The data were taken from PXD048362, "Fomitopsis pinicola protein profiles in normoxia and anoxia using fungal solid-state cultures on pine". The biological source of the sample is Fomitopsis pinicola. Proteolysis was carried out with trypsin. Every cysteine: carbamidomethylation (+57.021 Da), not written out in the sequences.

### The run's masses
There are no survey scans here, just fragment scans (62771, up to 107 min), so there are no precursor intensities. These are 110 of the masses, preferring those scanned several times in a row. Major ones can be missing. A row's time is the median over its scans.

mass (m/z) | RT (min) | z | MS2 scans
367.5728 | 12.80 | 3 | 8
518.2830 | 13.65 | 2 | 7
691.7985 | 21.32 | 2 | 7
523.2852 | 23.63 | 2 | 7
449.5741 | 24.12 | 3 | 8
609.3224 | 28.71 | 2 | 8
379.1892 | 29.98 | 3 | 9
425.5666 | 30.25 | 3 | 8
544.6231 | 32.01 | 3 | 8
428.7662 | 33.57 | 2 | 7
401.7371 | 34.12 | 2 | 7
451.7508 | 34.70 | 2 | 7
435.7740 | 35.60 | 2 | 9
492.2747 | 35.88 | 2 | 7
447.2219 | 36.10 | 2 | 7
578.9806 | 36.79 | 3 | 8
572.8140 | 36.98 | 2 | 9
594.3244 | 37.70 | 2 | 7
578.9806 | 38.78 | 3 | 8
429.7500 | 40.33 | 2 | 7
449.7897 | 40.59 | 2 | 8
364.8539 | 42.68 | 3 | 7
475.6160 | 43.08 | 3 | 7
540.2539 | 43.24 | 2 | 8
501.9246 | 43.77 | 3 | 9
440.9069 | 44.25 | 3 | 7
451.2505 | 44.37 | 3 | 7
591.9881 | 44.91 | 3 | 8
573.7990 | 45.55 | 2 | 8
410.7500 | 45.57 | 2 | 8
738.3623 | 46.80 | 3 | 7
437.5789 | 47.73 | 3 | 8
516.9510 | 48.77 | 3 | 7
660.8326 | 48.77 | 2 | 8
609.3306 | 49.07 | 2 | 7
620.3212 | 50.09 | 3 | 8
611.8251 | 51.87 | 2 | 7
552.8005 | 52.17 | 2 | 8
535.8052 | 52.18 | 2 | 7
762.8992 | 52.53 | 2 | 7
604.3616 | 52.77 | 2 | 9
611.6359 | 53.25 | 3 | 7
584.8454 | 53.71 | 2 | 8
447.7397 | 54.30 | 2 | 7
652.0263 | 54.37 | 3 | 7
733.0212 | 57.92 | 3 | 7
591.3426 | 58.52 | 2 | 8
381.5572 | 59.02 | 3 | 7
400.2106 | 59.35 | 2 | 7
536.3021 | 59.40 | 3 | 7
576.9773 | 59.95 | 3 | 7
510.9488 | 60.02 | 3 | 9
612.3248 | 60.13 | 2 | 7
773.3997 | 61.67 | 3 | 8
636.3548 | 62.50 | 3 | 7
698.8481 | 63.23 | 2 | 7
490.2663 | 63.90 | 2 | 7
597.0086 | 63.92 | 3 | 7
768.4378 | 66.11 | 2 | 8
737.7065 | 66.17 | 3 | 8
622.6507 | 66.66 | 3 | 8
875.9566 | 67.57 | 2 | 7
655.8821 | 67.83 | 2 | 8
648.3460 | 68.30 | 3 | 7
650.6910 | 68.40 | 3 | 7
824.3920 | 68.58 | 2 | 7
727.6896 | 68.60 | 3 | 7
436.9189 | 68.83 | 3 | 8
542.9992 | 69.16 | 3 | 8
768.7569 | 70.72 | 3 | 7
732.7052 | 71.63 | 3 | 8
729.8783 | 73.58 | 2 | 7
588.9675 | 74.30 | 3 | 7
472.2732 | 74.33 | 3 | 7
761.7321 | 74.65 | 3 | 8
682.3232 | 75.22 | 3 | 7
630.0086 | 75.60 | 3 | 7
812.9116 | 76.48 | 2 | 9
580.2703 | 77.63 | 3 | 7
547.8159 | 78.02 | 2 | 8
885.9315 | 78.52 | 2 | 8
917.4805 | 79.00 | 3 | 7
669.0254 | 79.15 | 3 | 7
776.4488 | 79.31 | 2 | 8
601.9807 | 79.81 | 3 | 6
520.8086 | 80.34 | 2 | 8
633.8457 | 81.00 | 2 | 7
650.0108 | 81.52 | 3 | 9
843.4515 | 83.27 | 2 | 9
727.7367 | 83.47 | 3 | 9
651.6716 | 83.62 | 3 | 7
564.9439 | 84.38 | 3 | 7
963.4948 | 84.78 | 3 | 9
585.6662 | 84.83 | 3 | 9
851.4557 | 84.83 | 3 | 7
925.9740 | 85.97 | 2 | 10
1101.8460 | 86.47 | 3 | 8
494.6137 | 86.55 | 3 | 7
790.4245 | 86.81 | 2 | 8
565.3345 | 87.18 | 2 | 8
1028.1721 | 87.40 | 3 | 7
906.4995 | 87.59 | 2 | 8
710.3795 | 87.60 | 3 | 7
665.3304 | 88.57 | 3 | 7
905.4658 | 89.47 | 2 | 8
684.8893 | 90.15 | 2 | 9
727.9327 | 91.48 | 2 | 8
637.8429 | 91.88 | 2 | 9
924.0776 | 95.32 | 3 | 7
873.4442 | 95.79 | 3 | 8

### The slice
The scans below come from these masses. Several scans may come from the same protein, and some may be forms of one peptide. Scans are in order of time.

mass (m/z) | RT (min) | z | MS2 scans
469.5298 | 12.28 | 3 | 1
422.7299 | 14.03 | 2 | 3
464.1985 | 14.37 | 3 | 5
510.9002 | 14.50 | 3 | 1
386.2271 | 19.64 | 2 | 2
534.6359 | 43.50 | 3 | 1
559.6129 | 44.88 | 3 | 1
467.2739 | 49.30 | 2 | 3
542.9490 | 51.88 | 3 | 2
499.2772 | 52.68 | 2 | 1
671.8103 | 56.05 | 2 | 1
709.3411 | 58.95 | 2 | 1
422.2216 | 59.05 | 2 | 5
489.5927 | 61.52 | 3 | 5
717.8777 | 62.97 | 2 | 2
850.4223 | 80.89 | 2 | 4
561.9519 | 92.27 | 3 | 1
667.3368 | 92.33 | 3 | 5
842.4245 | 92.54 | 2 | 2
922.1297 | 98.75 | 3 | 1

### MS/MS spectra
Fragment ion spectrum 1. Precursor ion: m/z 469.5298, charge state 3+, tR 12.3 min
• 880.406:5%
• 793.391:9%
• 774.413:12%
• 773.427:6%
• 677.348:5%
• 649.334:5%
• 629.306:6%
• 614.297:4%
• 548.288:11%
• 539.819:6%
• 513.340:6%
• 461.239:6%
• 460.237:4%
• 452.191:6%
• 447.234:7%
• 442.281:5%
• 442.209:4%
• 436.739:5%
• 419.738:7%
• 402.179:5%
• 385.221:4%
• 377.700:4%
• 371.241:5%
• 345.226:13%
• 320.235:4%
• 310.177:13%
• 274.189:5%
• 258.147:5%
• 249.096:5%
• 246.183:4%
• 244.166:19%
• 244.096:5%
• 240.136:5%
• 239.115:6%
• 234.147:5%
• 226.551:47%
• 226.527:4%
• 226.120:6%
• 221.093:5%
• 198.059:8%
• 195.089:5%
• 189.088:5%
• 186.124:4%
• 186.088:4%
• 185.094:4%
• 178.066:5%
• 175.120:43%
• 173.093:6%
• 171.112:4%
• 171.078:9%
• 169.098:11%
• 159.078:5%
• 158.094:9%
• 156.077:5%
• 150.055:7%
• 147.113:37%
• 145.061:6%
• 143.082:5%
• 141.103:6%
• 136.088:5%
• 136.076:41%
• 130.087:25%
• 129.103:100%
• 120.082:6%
Identified fragments:
- y1-H2O, 129.10
- y1-NH3, 130.09
- imm Y, 136.08
- y1, 147.11
- y2, 310.18
- int THY, 402.18
- y3, 447.23
- y4, 548.29
- y5, 649.33
- y7, 793.39
- y8, 880.41
Candidate peptides:
* M[+15.9949]MM[+15.9949]TSGSTTHYK [0.35]
* MM[+15.9949]M[+15.9949]TSGSTTHYK [0.35]
* M[+15.9949]M[+15.9949]MTSGSTTHYK [0.25]
Protein: ADP/ATP translocase (FOMPIDRAFT_1022048, S8EI11, Fomitopsis schrenkii)

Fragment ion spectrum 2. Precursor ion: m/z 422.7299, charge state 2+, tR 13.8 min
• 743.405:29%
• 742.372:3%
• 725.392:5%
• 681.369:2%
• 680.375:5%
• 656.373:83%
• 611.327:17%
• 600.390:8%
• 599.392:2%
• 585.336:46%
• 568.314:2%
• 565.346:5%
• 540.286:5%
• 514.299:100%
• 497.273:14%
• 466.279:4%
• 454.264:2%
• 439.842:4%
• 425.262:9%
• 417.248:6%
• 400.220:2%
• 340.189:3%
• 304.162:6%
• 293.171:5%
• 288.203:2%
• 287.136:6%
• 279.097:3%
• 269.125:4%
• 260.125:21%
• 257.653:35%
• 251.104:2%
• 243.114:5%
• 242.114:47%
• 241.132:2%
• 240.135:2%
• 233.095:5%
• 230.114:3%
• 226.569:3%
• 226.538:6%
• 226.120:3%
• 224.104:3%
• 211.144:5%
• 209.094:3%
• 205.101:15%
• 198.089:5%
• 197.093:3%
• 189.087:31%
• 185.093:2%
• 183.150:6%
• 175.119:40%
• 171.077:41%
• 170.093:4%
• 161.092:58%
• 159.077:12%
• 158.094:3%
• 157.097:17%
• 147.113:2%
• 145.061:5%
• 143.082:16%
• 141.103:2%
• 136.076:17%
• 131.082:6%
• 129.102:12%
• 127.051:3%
Identified fragments:
- int SA-CO, 131.08
- int AA, 143.08
- y1-NH3, 158.09
- int SA, 159.08
- a2, 161.09
- b2-H2O, 171.08
- y1, 175.12
- int PI-CO, 183.15
- b2, 189.09
- int PI, 211.14
- int SAA, 230.11
- int AAP, 240.14
- b3-H2O, 242.11
- y4(2+), 257.65
- b3, 260.13
- y2-NH3, 287.14
- y5(2+), 293.17
- y2, 304.16
- int PIE, 340.19
- y3-NH3, 400.22
- y3, 417.25
- y4-NH3, 497.27
- y4, 514.30
- y5-NH3, 568.31
- y5, 585.34
- y6, 656.37
- y7-H2O, 725.39
- y7, 743.41
Candidate peptides:
* TSAAPIER [0.99]
Protein: ADP/ATP translocase (FOMPIDRAFT_1022048, S8EI11, Fomitopsis schrenkii)
Apparently also in the isolation window: TMADHLR [z=2] - b2 233.10, y2 288.20, y3 425.26, y4 540.29, y5 611.33, y6 742.37

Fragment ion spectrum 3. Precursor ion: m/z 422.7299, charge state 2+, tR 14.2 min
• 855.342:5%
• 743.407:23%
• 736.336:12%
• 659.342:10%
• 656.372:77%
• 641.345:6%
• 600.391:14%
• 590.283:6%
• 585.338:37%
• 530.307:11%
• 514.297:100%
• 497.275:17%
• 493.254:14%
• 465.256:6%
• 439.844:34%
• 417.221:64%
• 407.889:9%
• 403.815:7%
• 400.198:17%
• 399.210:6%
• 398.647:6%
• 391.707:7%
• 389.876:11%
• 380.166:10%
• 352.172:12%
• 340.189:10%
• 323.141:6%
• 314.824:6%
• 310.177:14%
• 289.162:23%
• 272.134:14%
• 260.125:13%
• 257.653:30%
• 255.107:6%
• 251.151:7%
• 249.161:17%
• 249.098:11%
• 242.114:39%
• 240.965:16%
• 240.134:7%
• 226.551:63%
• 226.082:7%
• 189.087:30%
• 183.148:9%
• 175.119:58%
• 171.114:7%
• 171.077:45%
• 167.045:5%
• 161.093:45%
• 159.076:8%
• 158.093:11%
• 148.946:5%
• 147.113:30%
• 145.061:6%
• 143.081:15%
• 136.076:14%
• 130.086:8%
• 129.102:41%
Same precursor as scan 2 and at about the same time. Recurring here: that scan's b2, b3, y1, y4, y4(2+), y5, y6 and y7.
Identified fragments:
- int AA, 143.08
- y1-NH3, 158.09
- int SA, 159.08
- a2, 161.09
- b2-H2O, 171.08
- y1, 175.12
- b2, 189.09
- int AAP, 240.13
- b3-H2O, 242.11
- y4(2+), 257.65
- b3, 260.13
- int PIE, 340.19
- y4-NH3, 497.28
- y4, 514.30
- y5, 585.34
- y6, 656.37
- y7, 743.41
Candidate peptides:
* TSAAPIER [0.99]
Protein: ADP/ATP translocase (FOMPIDRAFT_1022048, S8EI11, Fomitopsis schrenkii)
Apparently also in the isolation window: GGQHLNELQNR [z=3] - y2 289.16, b4 380.17, y3 417.22, b5 493.25, y4 530.31, b7 736.34

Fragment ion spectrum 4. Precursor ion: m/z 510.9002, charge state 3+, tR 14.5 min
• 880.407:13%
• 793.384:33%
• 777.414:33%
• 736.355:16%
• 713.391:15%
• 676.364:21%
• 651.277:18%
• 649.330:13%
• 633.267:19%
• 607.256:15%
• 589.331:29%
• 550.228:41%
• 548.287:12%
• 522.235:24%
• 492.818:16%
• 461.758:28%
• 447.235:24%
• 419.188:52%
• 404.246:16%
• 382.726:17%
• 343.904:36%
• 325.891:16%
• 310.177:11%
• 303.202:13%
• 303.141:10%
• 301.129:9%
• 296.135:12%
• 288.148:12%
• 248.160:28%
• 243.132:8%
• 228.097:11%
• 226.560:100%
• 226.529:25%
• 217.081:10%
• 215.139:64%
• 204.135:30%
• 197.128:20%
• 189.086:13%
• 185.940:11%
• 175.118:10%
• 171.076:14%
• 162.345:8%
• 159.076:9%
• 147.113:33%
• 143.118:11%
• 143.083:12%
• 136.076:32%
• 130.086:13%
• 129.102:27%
Identified fragments:
- y1-H2O, 129.10
- y1-NH3, 130.09
- imm Y, 136.08
- y1, 147.11
- b2, 288.15
- y2, 310.18
- b3, 419.19
- y3, 447.24
- a4, 522.24
- y4, 548.29
- b4, 550.23
- b5-H2O, 633.27
- y5, 649.33
- b5, 651.28
- y6, 736.36
- y7, 793.38
- y8, 880.41
Candidate peptides:
* RMMMTSGSTTHYK [0.99]
Protein: ADP/ATP translocase (FOMPIDRAFT_1022048, S8EI11, Fomitopsis schrenkii)

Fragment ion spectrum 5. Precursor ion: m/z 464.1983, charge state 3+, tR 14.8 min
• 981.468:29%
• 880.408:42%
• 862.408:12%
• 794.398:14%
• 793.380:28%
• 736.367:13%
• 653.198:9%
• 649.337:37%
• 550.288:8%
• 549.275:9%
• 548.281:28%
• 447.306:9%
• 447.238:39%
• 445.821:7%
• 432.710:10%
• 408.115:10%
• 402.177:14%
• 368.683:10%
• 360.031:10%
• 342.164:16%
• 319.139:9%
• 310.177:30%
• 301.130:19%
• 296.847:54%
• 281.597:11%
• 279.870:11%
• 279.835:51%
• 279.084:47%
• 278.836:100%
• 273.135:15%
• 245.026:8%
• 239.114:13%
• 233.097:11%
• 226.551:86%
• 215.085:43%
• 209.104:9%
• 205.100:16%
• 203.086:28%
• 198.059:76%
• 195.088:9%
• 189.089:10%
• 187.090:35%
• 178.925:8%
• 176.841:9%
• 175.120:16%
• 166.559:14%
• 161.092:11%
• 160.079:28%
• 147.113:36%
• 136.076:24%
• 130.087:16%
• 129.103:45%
Against scan 4, this peptide measures about 140.11 Da lighter. Shared peaks include scan 4's y1, y2, y3, y4, y5, y6, y7 and y8. Shifted by that mass: scan 4's b3 to 279.08 (b2 here).
Identified fragments:
- y1-H2O, 129.10
- y1-NH3, 130.09
- imm Y, 136.08
- y1, 147.11
- b2-CH4SO, 215.09
- b2, 279.08
- y2, 310.18
- y6(2+), 368.68
- int THY, 402.18
- y3, 447.24
- y4, 548.28
- y5, 649.34
- y6, 736.37
- y7, 793.38
- y8-H2O, 862.41
- y8, 880.41
- y9, 981.47
Candidate peptides:
* M[+15.9949]MMTSGSTTHYK [0.60]
* MM[+15.9949]MTSGSTTHYK [0.35]
Protein: ADP/ATP translocase (FOMPIDRAFT_1022048, S8EI11, Fomitopsis schrenkii)

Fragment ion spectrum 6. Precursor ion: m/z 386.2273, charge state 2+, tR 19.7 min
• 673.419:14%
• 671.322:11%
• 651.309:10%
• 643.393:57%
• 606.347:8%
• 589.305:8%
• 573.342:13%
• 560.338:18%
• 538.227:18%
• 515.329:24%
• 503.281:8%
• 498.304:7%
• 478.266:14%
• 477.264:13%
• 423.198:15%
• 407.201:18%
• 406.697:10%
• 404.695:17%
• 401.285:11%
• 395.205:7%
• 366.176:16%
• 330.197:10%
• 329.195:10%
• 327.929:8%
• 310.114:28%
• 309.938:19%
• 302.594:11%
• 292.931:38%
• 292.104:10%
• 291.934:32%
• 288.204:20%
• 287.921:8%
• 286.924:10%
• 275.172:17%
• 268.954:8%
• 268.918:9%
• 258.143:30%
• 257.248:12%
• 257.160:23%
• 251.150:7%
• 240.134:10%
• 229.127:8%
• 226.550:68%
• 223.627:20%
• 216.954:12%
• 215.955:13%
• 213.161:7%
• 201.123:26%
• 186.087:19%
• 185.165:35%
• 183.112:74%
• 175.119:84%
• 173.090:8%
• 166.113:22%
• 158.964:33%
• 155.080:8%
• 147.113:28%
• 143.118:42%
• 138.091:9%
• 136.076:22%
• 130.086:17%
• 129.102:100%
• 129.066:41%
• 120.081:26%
Identified fragments:
- b2, 129.07
- y1, 175.12
- b3, 186.09
- y2, 288.20
- y3, 401.29
- y4-NH3, 498.30
- y4, 515.33
- y6, 643.39
Candidate peptides:
* GAGANILR [0.40]
* GAGANIIR [0.40]
* something unlisted [0.20]
Protein: ADP/ATP translocase (FOMPIDRAFT_1022048, S8EI11, Fomitopsis schrenkii)

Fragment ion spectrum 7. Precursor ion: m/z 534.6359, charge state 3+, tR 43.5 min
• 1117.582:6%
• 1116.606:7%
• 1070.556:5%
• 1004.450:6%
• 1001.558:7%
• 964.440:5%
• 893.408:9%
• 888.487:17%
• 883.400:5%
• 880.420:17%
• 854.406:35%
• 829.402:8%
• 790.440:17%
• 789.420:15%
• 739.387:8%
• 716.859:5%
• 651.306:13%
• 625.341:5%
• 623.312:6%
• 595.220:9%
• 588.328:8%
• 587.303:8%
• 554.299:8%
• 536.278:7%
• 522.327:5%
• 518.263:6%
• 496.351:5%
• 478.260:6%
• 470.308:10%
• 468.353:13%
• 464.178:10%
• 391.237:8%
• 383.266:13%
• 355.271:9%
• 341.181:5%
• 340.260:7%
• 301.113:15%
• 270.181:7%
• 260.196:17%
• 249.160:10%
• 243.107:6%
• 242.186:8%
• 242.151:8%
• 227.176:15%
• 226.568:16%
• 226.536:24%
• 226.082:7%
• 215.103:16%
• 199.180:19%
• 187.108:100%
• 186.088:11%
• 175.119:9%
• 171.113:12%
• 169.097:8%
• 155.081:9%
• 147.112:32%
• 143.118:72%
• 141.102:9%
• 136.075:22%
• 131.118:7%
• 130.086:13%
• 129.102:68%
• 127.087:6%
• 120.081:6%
Identified fragments:
- y1-H2O, 129.10
- y1-NH3, 130.09
- y1, 147.11
- b2, 242.19
- y2, 260.20
- b3, 355.27
- b4, 468.35
- y4-H2O, 518.26
- y4, 536.28
- y5-CH4SO, 587.30
- y5, 651.31
- y7-CH4SO, 829.40
- y7, 893.41
- y8-NH3, 1004.45
Candidate peptides:
* IKLLIQNQDEM[+15.9949]IK [0.99]
Protein: ADP/ATP translocase (FOMPIDRAFT_1022048, S8EI11, Fomitopsis schrenkii)

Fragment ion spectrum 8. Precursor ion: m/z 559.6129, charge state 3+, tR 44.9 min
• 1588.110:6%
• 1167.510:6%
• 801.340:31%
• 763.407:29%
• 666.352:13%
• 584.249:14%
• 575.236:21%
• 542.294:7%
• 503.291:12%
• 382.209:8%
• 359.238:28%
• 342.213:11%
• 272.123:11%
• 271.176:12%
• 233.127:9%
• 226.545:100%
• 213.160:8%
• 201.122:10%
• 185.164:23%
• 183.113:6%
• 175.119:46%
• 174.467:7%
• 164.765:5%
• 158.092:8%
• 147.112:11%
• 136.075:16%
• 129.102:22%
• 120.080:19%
Identified fragments:
- imm Y, 136.08
- y1-NH3, 158.09
- y1, 175.12
- y7(2+), 382.21
- y5, 503.29
- b5, 575.24
- y6, 666.35
- y7, 763.41
- b7, 801.34
Candidate peptides:
* TRDSDPELPYGALSR [0.90]
Protein: ATPase V1 complex subunit H (FOMPIDRAFT_80591, S8FWA8, Fomitopsis schrenkii)

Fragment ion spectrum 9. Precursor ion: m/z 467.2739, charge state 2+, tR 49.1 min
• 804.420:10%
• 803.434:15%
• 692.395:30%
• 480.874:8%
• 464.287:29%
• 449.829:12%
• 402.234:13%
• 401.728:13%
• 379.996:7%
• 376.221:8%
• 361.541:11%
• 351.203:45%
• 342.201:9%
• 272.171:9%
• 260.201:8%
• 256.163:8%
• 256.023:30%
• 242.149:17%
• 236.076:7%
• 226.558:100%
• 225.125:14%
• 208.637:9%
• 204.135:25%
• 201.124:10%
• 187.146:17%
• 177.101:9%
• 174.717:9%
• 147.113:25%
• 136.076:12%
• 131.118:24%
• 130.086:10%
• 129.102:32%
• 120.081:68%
Identified fragments:
- imm F, 120.08
- y1-H2O, 129.10
- y1-NH3, 130.09
- y1, 147.11
- y2, 204.14
- b2-NH3, 225.13
- b2, 242.15
- int EVL, 342.20
- y3, 351.20
- y7-H2O(2+), 401.73
- y7-H2O(2+)+i, 402.23
- y4, 464.29
- y6, 692.40
- y7-NH3, 803.43
Candidate peptides:
* LQEVLFGK [0.99]
Protein: ADP/ATP translocase (FOMPIDRAFT_1022048, S8EI11, Fomitopsis schrenkii)

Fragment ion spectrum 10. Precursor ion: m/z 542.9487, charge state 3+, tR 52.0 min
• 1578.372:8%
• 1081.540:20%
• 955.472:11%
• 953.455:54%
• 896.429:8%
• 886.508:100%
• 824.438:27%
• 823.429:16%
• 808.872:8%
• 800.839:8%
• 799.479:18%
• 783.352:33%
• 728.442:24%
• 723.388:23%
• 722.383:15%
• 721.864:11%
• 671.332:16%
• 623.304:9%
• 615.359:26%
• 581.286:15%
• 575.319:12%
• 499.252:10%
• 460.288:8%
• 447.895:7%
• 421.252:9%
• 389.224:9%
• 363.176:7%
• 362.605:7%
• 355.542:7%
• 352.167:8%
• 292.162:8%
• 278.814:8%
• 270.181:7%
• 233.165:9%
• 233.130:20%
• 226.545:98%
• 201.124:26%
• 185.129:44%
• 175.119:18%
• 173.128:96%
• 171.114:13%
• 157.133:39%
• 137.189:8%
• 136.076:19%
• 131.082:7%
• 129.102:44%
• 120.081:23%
Identified fragments:
- imm F, 120.08
- imm Y, 136.08
- a2, 157.13
- y1, 175.12
- b2, 185.13
- y3, 421.25
- y11(3+), 447.90
- y4, 581.29
- y11(2+), 671.33
- y12(2+), 721.86
- y6, 783.35
- y7, 896.43
- y8, 953.46
- y9, 1081.54
Candidate peptides:
* LATPYKGISDCFVR [0.99]
Protein: ADP/ATP translocase (FOMPIDRAFT_1022048, S8EI11, Fomitopsis schrenkii)
Apparently also in the isolation window: SISALNVNLR [z=2] - b2 201.12, y5 615.36, y6 728.44, y7 799.48, y8 886.51

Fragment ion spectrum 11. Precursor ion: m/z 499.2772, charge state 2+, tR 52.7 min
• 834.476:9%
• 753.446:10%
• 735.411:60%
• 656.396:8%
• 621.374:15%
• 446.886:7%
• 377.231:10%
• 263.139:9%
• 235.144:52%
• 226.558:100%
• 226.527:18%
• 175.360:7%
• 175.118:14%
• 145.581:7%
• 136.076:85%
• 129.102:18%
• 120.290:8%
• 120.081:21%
Identified fragments:
- imm Y, 136.08
- y1, 175.12
- a2, 235.14
- b2, 263.14
- y5, 621.37
- y6, 735.41
- y7, 834.48
Candidate peptides:
* YVNYLLGR [0.98]
Protein: FAD dependent oxidoreductase domain-containing protein (FOMPIDRAFT_1169055, S8DUY4, Fomitopsis schrenkii)

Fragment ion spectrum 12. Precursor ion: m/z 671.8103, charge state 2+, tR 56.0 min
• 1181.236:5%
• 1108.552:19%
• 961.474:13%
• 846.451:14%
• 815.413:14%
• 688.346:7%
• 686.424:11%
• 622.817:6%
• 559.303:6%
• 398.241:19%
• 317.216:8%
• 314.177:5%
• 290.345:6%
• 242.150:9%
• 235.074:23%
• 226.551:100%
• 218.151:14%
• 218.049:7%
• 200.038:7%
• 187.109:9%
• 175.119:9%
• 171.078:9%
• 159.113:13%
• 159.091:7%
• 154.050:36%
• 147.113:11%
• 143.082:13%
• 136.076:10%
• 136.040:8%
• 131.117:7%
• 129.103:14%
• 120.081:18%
Identified fragments:
- imm F, 120.08
- y1-H2O, 129.10
- y1, 147.11
- b2-CH4SO, 171.08
- y2, 218.15
- b2, 235.07
- y3, 317.22
- y7, 686.42
- y8, 846.45
- y9, 961.47
- y10, 1108.55
Candidate peptides:
* SM[+15.9949]FDCGAQIVAK [0.99]
Protein: ADP/ATP translocase (FOMPIDRAFT_1022048, S8EI11, Fomitopsis schrenkii)

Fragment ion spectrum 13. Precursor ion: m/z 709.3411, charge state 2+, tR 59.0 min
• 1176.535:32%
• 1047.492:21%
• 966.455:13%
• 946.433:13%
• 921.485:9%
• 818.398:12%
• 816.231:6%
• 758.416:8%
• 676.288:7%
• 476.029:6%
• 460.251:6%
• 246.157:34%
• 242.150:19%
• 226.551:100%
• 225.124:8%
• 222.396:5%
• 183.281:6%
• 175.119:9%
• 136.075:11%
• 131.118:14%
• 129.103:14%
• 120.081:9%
Identified fragments:
- imm F, 120.08
- imm Y, 136.08
- y1, 175.12
- b2-NH3, 225.12
- b2, 242.15
- y2, 246.16
- y8, 1047.49
- y9, 1176.54
Candidate peptides:
* IQETQFFYDAR [0.99]
Protein: FAD dependent oxidoreductase domain-containing protein (FOMPIDRAFT_1169055, S8DUY4, Fomitopsis schrenkii)

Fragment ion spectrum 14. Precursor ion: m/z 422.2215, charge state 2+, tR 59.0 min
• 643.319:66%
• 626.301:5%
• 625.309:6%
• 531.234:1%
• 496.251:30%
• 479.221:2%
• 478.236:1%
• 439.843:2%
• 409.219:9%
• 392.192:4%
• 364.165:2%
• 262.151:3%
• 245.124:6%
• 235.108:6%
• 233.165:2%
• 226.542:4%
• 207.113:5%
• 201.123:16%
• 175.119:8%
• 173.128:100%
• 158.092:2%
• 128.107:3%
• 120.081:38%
Identified fragments:
- imm F, 120.08
- y1-NH3, 158.09
- a2, 173.13
- y1, 175.12
- b2, 201.12
- int FS-CO, 207.11
- int FS, 235.11
- y2-NH3, 245.12
- y2, 262.15
- y3-NH3, 392.19
- y3, 409.22
- y4-H2O, 478.24
- y4-NH3, 479.22
- y4, 496.25
- y5-H2O, 625.31
- y5, 643.32
Candidate peptides:
* SLFSFSR [0.99]
Protein: ADP/ATP translocase (FOMPIDRAFT_1022048, S8EI11, Fomitopsis schrenkii)

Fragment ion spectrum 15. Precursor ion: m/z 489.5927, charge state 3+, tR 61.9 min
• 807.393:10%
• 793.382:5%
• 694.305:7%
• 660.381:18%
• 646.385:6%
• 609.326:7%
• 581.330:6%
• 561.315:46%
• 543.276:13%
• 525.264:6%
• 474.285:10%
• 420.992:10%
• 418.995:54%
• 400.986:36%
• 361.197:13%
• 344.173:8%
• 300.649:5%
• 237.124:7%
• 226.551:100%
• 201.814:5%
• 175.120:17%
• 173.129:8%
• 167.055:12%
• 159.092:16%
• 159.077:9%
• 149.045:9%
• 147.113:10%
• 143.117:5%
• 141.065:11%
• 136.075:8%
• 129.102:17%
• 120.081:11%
Identified fragments:
- imm Y, 136.08
- imm W, 159.09
- y1, 175.12
- a2, 237.12
- y2-NH3, 344.17
- y2, 361.20
- y3, 474.29
- y4, 561.32
- y5, 660.38
- b6, 694.31
- b7, 807.39
Candidate peptides:
* TYKDEGLVSLWR [0.99]
Protein: ADP/ATP translocase (FOMPIDRAFT_1022048, S8EI11, Fomitopsis schrenkii)

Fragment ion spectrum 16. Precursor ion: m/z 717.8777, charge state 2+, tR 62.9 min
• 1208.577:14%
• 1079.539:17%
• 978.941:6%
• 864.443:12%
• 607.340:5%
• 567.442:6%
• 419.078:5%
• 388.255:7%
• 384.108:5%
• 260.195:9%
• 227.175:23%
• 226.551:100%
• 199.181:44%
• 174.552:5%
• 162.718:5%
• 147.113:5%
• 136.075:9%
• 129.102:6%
Identified fragments:
- y1-H2O, 129.10
- y1, 147.11
- a2, 199.18
- b2, 227.18
- y2, 260.20
- y3, 388.26
- y7, 864.44
- y9, 1079.54
- y10, 1208.58
Candidate peptides:
* LLESQDDFVQLK [0.99]
Protein: ATPase V1 complex subunit H (FOMPIDRAFT_80591, S8FWA8, Fomitopsis schrenkii)

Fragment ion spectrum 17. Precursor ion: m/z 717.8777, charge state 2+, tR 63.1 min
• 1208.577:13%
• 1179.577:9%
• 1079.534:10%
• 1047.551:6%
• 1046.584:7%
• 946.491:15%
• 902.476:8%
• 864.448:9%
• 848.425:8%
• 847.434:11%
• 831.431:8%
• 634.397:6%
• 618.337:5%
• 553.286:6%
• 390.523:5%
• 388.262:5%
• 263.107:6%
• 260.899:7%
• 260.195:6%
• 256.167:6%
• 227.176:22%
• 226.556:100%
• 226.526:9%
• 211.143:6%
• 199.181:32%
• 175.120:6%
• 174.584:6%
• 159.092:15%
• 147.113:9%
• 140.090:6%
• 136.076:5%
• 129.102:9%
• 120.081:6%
Same precursor as scan 16 and at about the same time. Recurring here: that scan's b2, y1, y2, y3, y7, y9 and y10.
Identified fragments:
- imm F, 120.08
- y1-H2O, 129.10
- y1, 147.11
- a2, 199.18
- b2, 227.18
- y2, 260.20
- y3, 388.26
- y5, 634.40
- y7, 864.45
- y9, 1079.53
- y10, 1208.58
Candidate peptides:
* LLESQDDFVQLK [0.99]
Protein: ATPase V1 complex subunit H (FOMPIDRAFT_80591, S8FWA8, Fomitopsis schrenkii)

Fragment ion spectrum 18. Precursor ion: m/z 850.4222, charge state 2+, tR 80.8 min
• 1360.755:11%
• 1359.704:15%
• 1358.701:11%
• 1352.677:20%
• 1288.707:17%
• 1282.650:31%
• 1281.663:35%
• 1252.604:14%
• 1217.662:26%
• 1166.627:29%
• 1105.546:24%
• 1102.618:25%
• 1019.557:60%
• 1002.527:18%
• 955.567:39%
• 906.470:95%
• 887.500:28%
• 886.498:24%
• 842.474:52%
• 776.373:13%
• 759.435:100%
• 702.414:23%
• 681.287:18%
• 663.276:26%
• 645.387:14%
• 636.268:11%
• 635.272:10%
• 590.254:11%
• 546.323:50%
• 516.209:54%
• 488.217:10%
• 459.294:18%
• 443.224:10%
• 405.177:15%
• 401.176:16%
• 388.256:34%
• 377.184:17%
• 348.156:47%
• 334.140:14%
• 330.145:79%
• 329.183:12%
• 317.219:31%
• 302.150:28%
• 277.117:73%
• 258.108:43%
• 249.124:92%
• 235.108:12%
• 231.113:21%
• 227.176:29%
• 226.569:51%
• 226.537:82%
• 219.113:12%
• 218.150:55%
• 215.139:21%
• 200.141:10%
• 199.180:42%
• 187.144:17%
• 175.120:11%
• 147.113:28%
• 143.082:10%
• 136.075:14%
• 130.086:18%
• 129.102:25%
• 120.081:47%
Identified fragments:
- imm F, 120.08
- y1-H2O, 129.10
- y1-NH3, 130.09
- int AA, 143.08
- y1, 147.11
- y2-H2O, 200.14
- y2, 218.15
- int FA, 219.11
- a2, 249.12
- int AAD, 258.11
- b2, 277.12
- y3, 317.22
- int VSAA, 329.18
- b3-H2O, 330.15
- int ADF, 334.14
- b3, 348.16
- y4, 388.26
- int FAAD, 405.18
- y5, 459.29
- b5-H2O, 516.21
- y6, 546.32
- y7, 645.39
- b6-H2O, 663.28
- b6, 681.29
- y8, 702.41
- y9, 759.44
- y10-CH4SO, 842.47
- y10, 906.47
- y11-NH3, 1002.53
- y11, 1019.56
- y12-CH4SO, 1102.62
- y12, 1166.63
- y14, 1352.68
Candidate peptides:
* EFAADFLM[+15.9949]GGVSAAVAK [0.99]
Protein: ADP/ATP translocase (FOMPIDRAFT_1022048, S8EI11, Fomitopsis schrenkii)

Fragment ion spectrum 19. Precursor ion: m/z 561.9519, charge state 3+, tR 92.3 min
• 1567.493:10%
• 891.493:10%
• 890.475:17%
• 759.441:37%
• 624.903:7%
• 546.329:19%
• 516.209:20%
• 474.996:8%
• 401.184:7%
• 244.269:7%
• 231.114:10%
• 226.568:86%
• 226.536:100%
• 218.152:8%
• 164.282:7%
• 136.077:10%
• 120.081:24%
Relative to scan 18, this peptide measures about 16.00 Da lighter. The peaks in common include that scan's y2, y6 and y9. Moved by the same mass: scan 18's y10 to 890.48.
Identified fragments:
- imm F, 120.08
- y2, 218.15
- b4-H2O, 401.18
- b5-H2O, 516.21
- y6, 546.33
- y9, 759.44
- y10, 890.48
Candidate peptides:
* EFAADFLMGGVSAAVAK [0.90]
Protein: ADP/ATP translocase (FOMPIDRAFT_1022048, S8EI11, Fomitopsis schrenkii)

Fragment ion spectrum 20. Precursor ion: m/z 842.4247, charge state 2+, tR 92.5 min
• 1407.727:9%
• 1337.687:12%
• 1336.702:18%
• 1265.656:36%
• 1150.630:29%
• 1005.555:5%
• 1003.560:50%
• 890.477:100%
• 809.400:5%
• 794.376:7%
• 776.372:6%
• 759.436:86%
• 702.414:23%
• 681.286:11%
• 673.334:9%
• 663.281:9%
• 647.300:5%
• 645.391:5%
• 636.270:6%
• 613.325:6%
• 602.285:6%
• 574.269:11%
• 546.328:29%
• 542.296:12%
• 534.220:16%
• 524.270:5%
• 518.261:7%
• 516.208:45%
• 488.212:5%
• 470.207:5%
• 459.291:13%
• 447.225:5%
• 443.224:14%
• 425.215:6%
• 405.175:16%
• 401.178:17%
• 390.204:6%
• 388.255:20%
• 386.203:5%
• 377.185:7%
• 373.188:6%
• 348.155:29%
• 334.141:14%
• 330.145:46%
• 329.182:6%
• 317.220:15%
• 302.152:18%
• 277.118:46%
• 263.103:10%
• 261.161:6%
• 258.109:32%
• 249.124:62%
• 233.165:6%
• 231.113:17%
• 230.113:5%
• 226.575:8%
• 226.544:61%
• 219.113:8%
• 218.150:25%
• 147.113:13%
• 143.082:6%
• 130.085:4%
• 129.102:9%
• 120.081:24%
Same neutral mass as scan 19, at another charge and at about the same time. Recurring here: scan 19's y2, y6, y9 and y10.
Identified fragments:
- imm F, 120.08
- y1-H2O, 129.10
- y1-NH3, 130.09
- int AA, 143.08
- y1, 147.11
- y2, 218.15
- int FA, 219.11
- int SAA, 230.11
- int FL-CO, 233.17
- a2, 249.12
- int AAD, 258.11
- int FL, 261.16
- int DF, 263.10
- b2, 277.12
- int LMG, 302.15
- y3, 317.22
- int VSAA, 329.18
- b3-H2O, 330.15
- int ADF, 334.14
- b3, 348.16
- y4, 388.26
- b4-H2O, 401.18
- int FAAD, 405.18
- int ADFL, 447.23
- y5, 459.29
- b5-H2O, 516.21
- b5, 534.22
- y6, 546.33
- y7, 645.39
- b6-H2O, 663.28
- b6, 681.29
- y8, 702.41
- y9, 759.44
- b7, 794.38
- y10, 890.48
- y11, 1003.56
- y12, 1150.63
- y13, 1265.66
- y14, 1336.70
- y15, 1407.73
Candidate peptides:
* EFAADFLMGGVSAAVAK [0.99]
Protein: ADP/ATP translocase (FOMPIDRAFT_1022048, S8EI11, Fomitopsis schrenkii)

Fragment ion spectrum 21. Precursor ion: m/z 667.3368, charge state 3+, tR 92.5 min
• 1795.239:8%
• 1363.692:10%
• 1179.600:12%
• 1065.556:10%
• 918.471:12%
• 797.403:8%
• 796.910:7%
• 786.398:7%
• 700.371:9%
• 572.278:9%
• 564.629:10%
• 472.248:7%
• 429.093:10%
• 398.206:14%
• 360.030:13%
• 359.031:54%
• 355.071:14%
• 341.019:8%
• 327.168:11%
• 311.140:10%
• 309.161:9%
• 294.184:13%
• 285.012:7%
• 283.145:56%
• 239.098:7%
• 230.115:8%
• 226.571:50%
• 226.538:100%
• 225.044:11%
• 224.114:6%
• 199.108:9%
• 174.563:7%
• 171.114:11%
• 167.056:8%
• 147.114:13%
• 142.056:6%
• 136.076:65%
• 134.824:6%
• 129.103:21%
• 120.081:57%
Identified fragments:
- imm F, 120.08
- y1-H2O, 129.10
- imm Y, 136.08
- y1, 147.11
- a2, 283.15
- y2, 294.18
- int PTQ-H2O, 309.16
- b2, 311.14
- int PTQ, 327.17
- int PTQA, 398.21
- y4, 572.28
- y5, 700.37
- y13(2+), 796.91
- y7, 918.47
- y8, 1065.56
- y9, 1179.60
- y11, 1363.69
Candidate peptides:
* YFPTQALNFAFKDYFK [0.99]
Protein: ADP/ATP translocase (FOMPIDRAFT_1022048, S8EI11, Fomitopsis schrenkii)

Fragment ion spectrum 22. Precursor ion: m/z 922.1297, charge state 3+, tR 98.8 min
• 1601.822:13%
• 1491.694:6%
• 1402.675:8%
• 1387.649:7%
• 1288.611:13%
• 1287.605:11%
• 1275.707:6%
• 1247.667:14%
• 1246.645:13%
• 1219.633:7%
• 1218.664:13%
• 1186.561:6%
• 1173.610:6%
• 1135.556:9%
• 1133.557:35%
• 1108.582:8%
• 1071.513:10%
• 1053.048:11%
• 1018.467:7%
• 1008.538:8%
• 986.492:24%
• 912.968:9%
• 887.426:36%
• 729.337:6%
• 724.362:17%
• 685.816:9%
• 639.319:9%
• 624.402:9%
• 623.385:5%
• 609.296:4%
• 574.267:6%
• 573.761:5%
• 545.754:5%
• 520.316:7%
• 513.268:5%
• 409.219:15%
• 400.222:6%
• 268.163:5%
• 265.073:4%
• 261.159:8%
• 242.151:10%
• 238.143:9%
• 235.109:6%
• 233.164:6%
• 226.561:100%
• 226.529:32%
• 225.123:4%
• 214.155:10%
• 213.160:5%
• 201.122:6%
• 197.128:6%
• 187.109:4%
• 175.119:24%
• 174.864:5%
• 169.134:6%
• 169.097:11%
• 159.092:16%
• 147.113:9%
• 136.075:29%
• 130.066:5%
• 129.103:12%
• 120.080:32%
Identified fragments:
- imm F, 120.08
- imm Y, 136.08
- imm W, 159.09
- y1, 175.12
- y3, 409.22
- y6, 724.36
- b7-NH3, 729.34
- y7, 887.43
- y8, 986.49
- b11, 1018.47
- y9, 1133.56
- y10, 1246.65
- b16-H2O, 1387.65
- y14-NH3, 1601.82
Candidate peptides:
* WFGGNLASGGAAGATSLLFVYSLDYAR [0.90]
Protein: ADP/ATP translocase (FOMPIDRAFT_1022048, S8EI11, Fomitopsis schrenkii)

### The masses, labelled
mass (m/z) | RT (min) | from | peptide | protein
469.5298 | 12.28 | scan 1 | M[+15.9949]MM[+15.9949]TSGSTTHYK (site uncertain) | ADP/ATP translocase (S8EI11)
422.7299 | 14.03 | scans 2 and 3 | TSAAPIER | ADP/ATP translocase (S8EI11)
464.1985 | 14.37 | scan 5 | M[+15.9949]MMTSGSTTHYK (site uncertain) | ADP/ATP translocase (S8EI11)
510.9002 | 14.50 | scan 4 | RMMMTSGSTTHYK | ADP/ATP translocase (S8EI11)
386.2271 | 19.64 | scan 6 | GAGANILR (I or L uncertain) | ADP/ATP translocase (S8EI11)
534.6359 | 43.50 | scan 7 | IKLLIQNQDEM[+15.9949]IK | ADP/ATP translocase (S8EI11)
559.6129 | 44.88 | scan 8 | TRDSDPELPYGALSR | ATPase V1 complex subunit H (S8FWA8)
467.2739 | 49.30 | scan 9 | LQEVLFGK | ADP/ATP translocase (S8EI11)
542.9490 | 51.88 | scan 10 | LATPYKGISDCFVR | ADP/ATP translocase (S8EI11)
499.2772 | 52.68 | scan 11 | YVNYLLGR | FAD dependent oxidoreductase domain-containing protein (S8DUY4)
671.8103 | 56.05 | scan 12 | SM[+15.9949]FDCGAQIVAK | ADP/ATP translocase (S8EI11)
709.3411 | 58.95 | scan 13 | IQETQFFYDAR | FAD dependent oxidoreductase domain-containing protein (S8DUY4)
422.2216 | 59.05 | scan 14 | SLFSFSR | ADP/ATP translocase (S8EI11)
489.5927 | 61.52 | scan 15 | TYKDEGLVSLWR | ADP/ATP translocase (S8EI11)
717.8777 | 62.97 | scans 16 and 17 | LLESQDDFVQLK | ATPase V1 complex subunit H (S8FWA8)
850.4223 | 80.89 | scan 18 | EFAADFLM[+15.9949]GGVSAAVAK | ADP/ATP translocase (S8EI11)
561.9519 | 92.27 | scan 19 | EFAADFLMGGVSAAVAK | ADP/ATP translocase (S8EI11)
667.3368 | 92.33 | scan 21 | YFPTQALNFAFKDYFK | ADP/ATP translocase (S8EI11)
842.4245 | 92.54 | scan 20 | EFAADFLMGGVSAAVAK | ADP/ATP translocase (S8EI11)
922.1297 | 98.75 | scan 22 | WFGGNLASGGAAGATSLLFVYSLDYAR | ADP/ATP translocase (S8EI11)

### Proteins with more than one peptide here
- Scans 1, 2, 3, 4, 5, 6, 7, 9, 10, 12, 14, 15, 18, 19, 20, 21 and 22: 13 peptides of ADP/ATP translocase (FOMPIDRAFT_1022048, S8EI11, Fomitopsis schrenkii). These scans cover residues 12-49, 53-78, 87-109, 116-142, 244-268, 277-284 and 298-305 of its 312 residues.
- Scans 8, 16 and 17: 2 peptides of ATPase V1 complex subunit H (FOMPIDRAFT_80591, S8FWA8, Fomitopsis schrenkii). These scans cover residues 105-131 of its 435 residues.
- Scans 11 and 13: 2 peptides of FAD dependent oxidoreductase domain-containing protein (FOMPIDRAFT_1169055, S8DUY4, Fomitopsis schrenkii). These scans cover residues 86-96 and 136-143 of its 361 residues.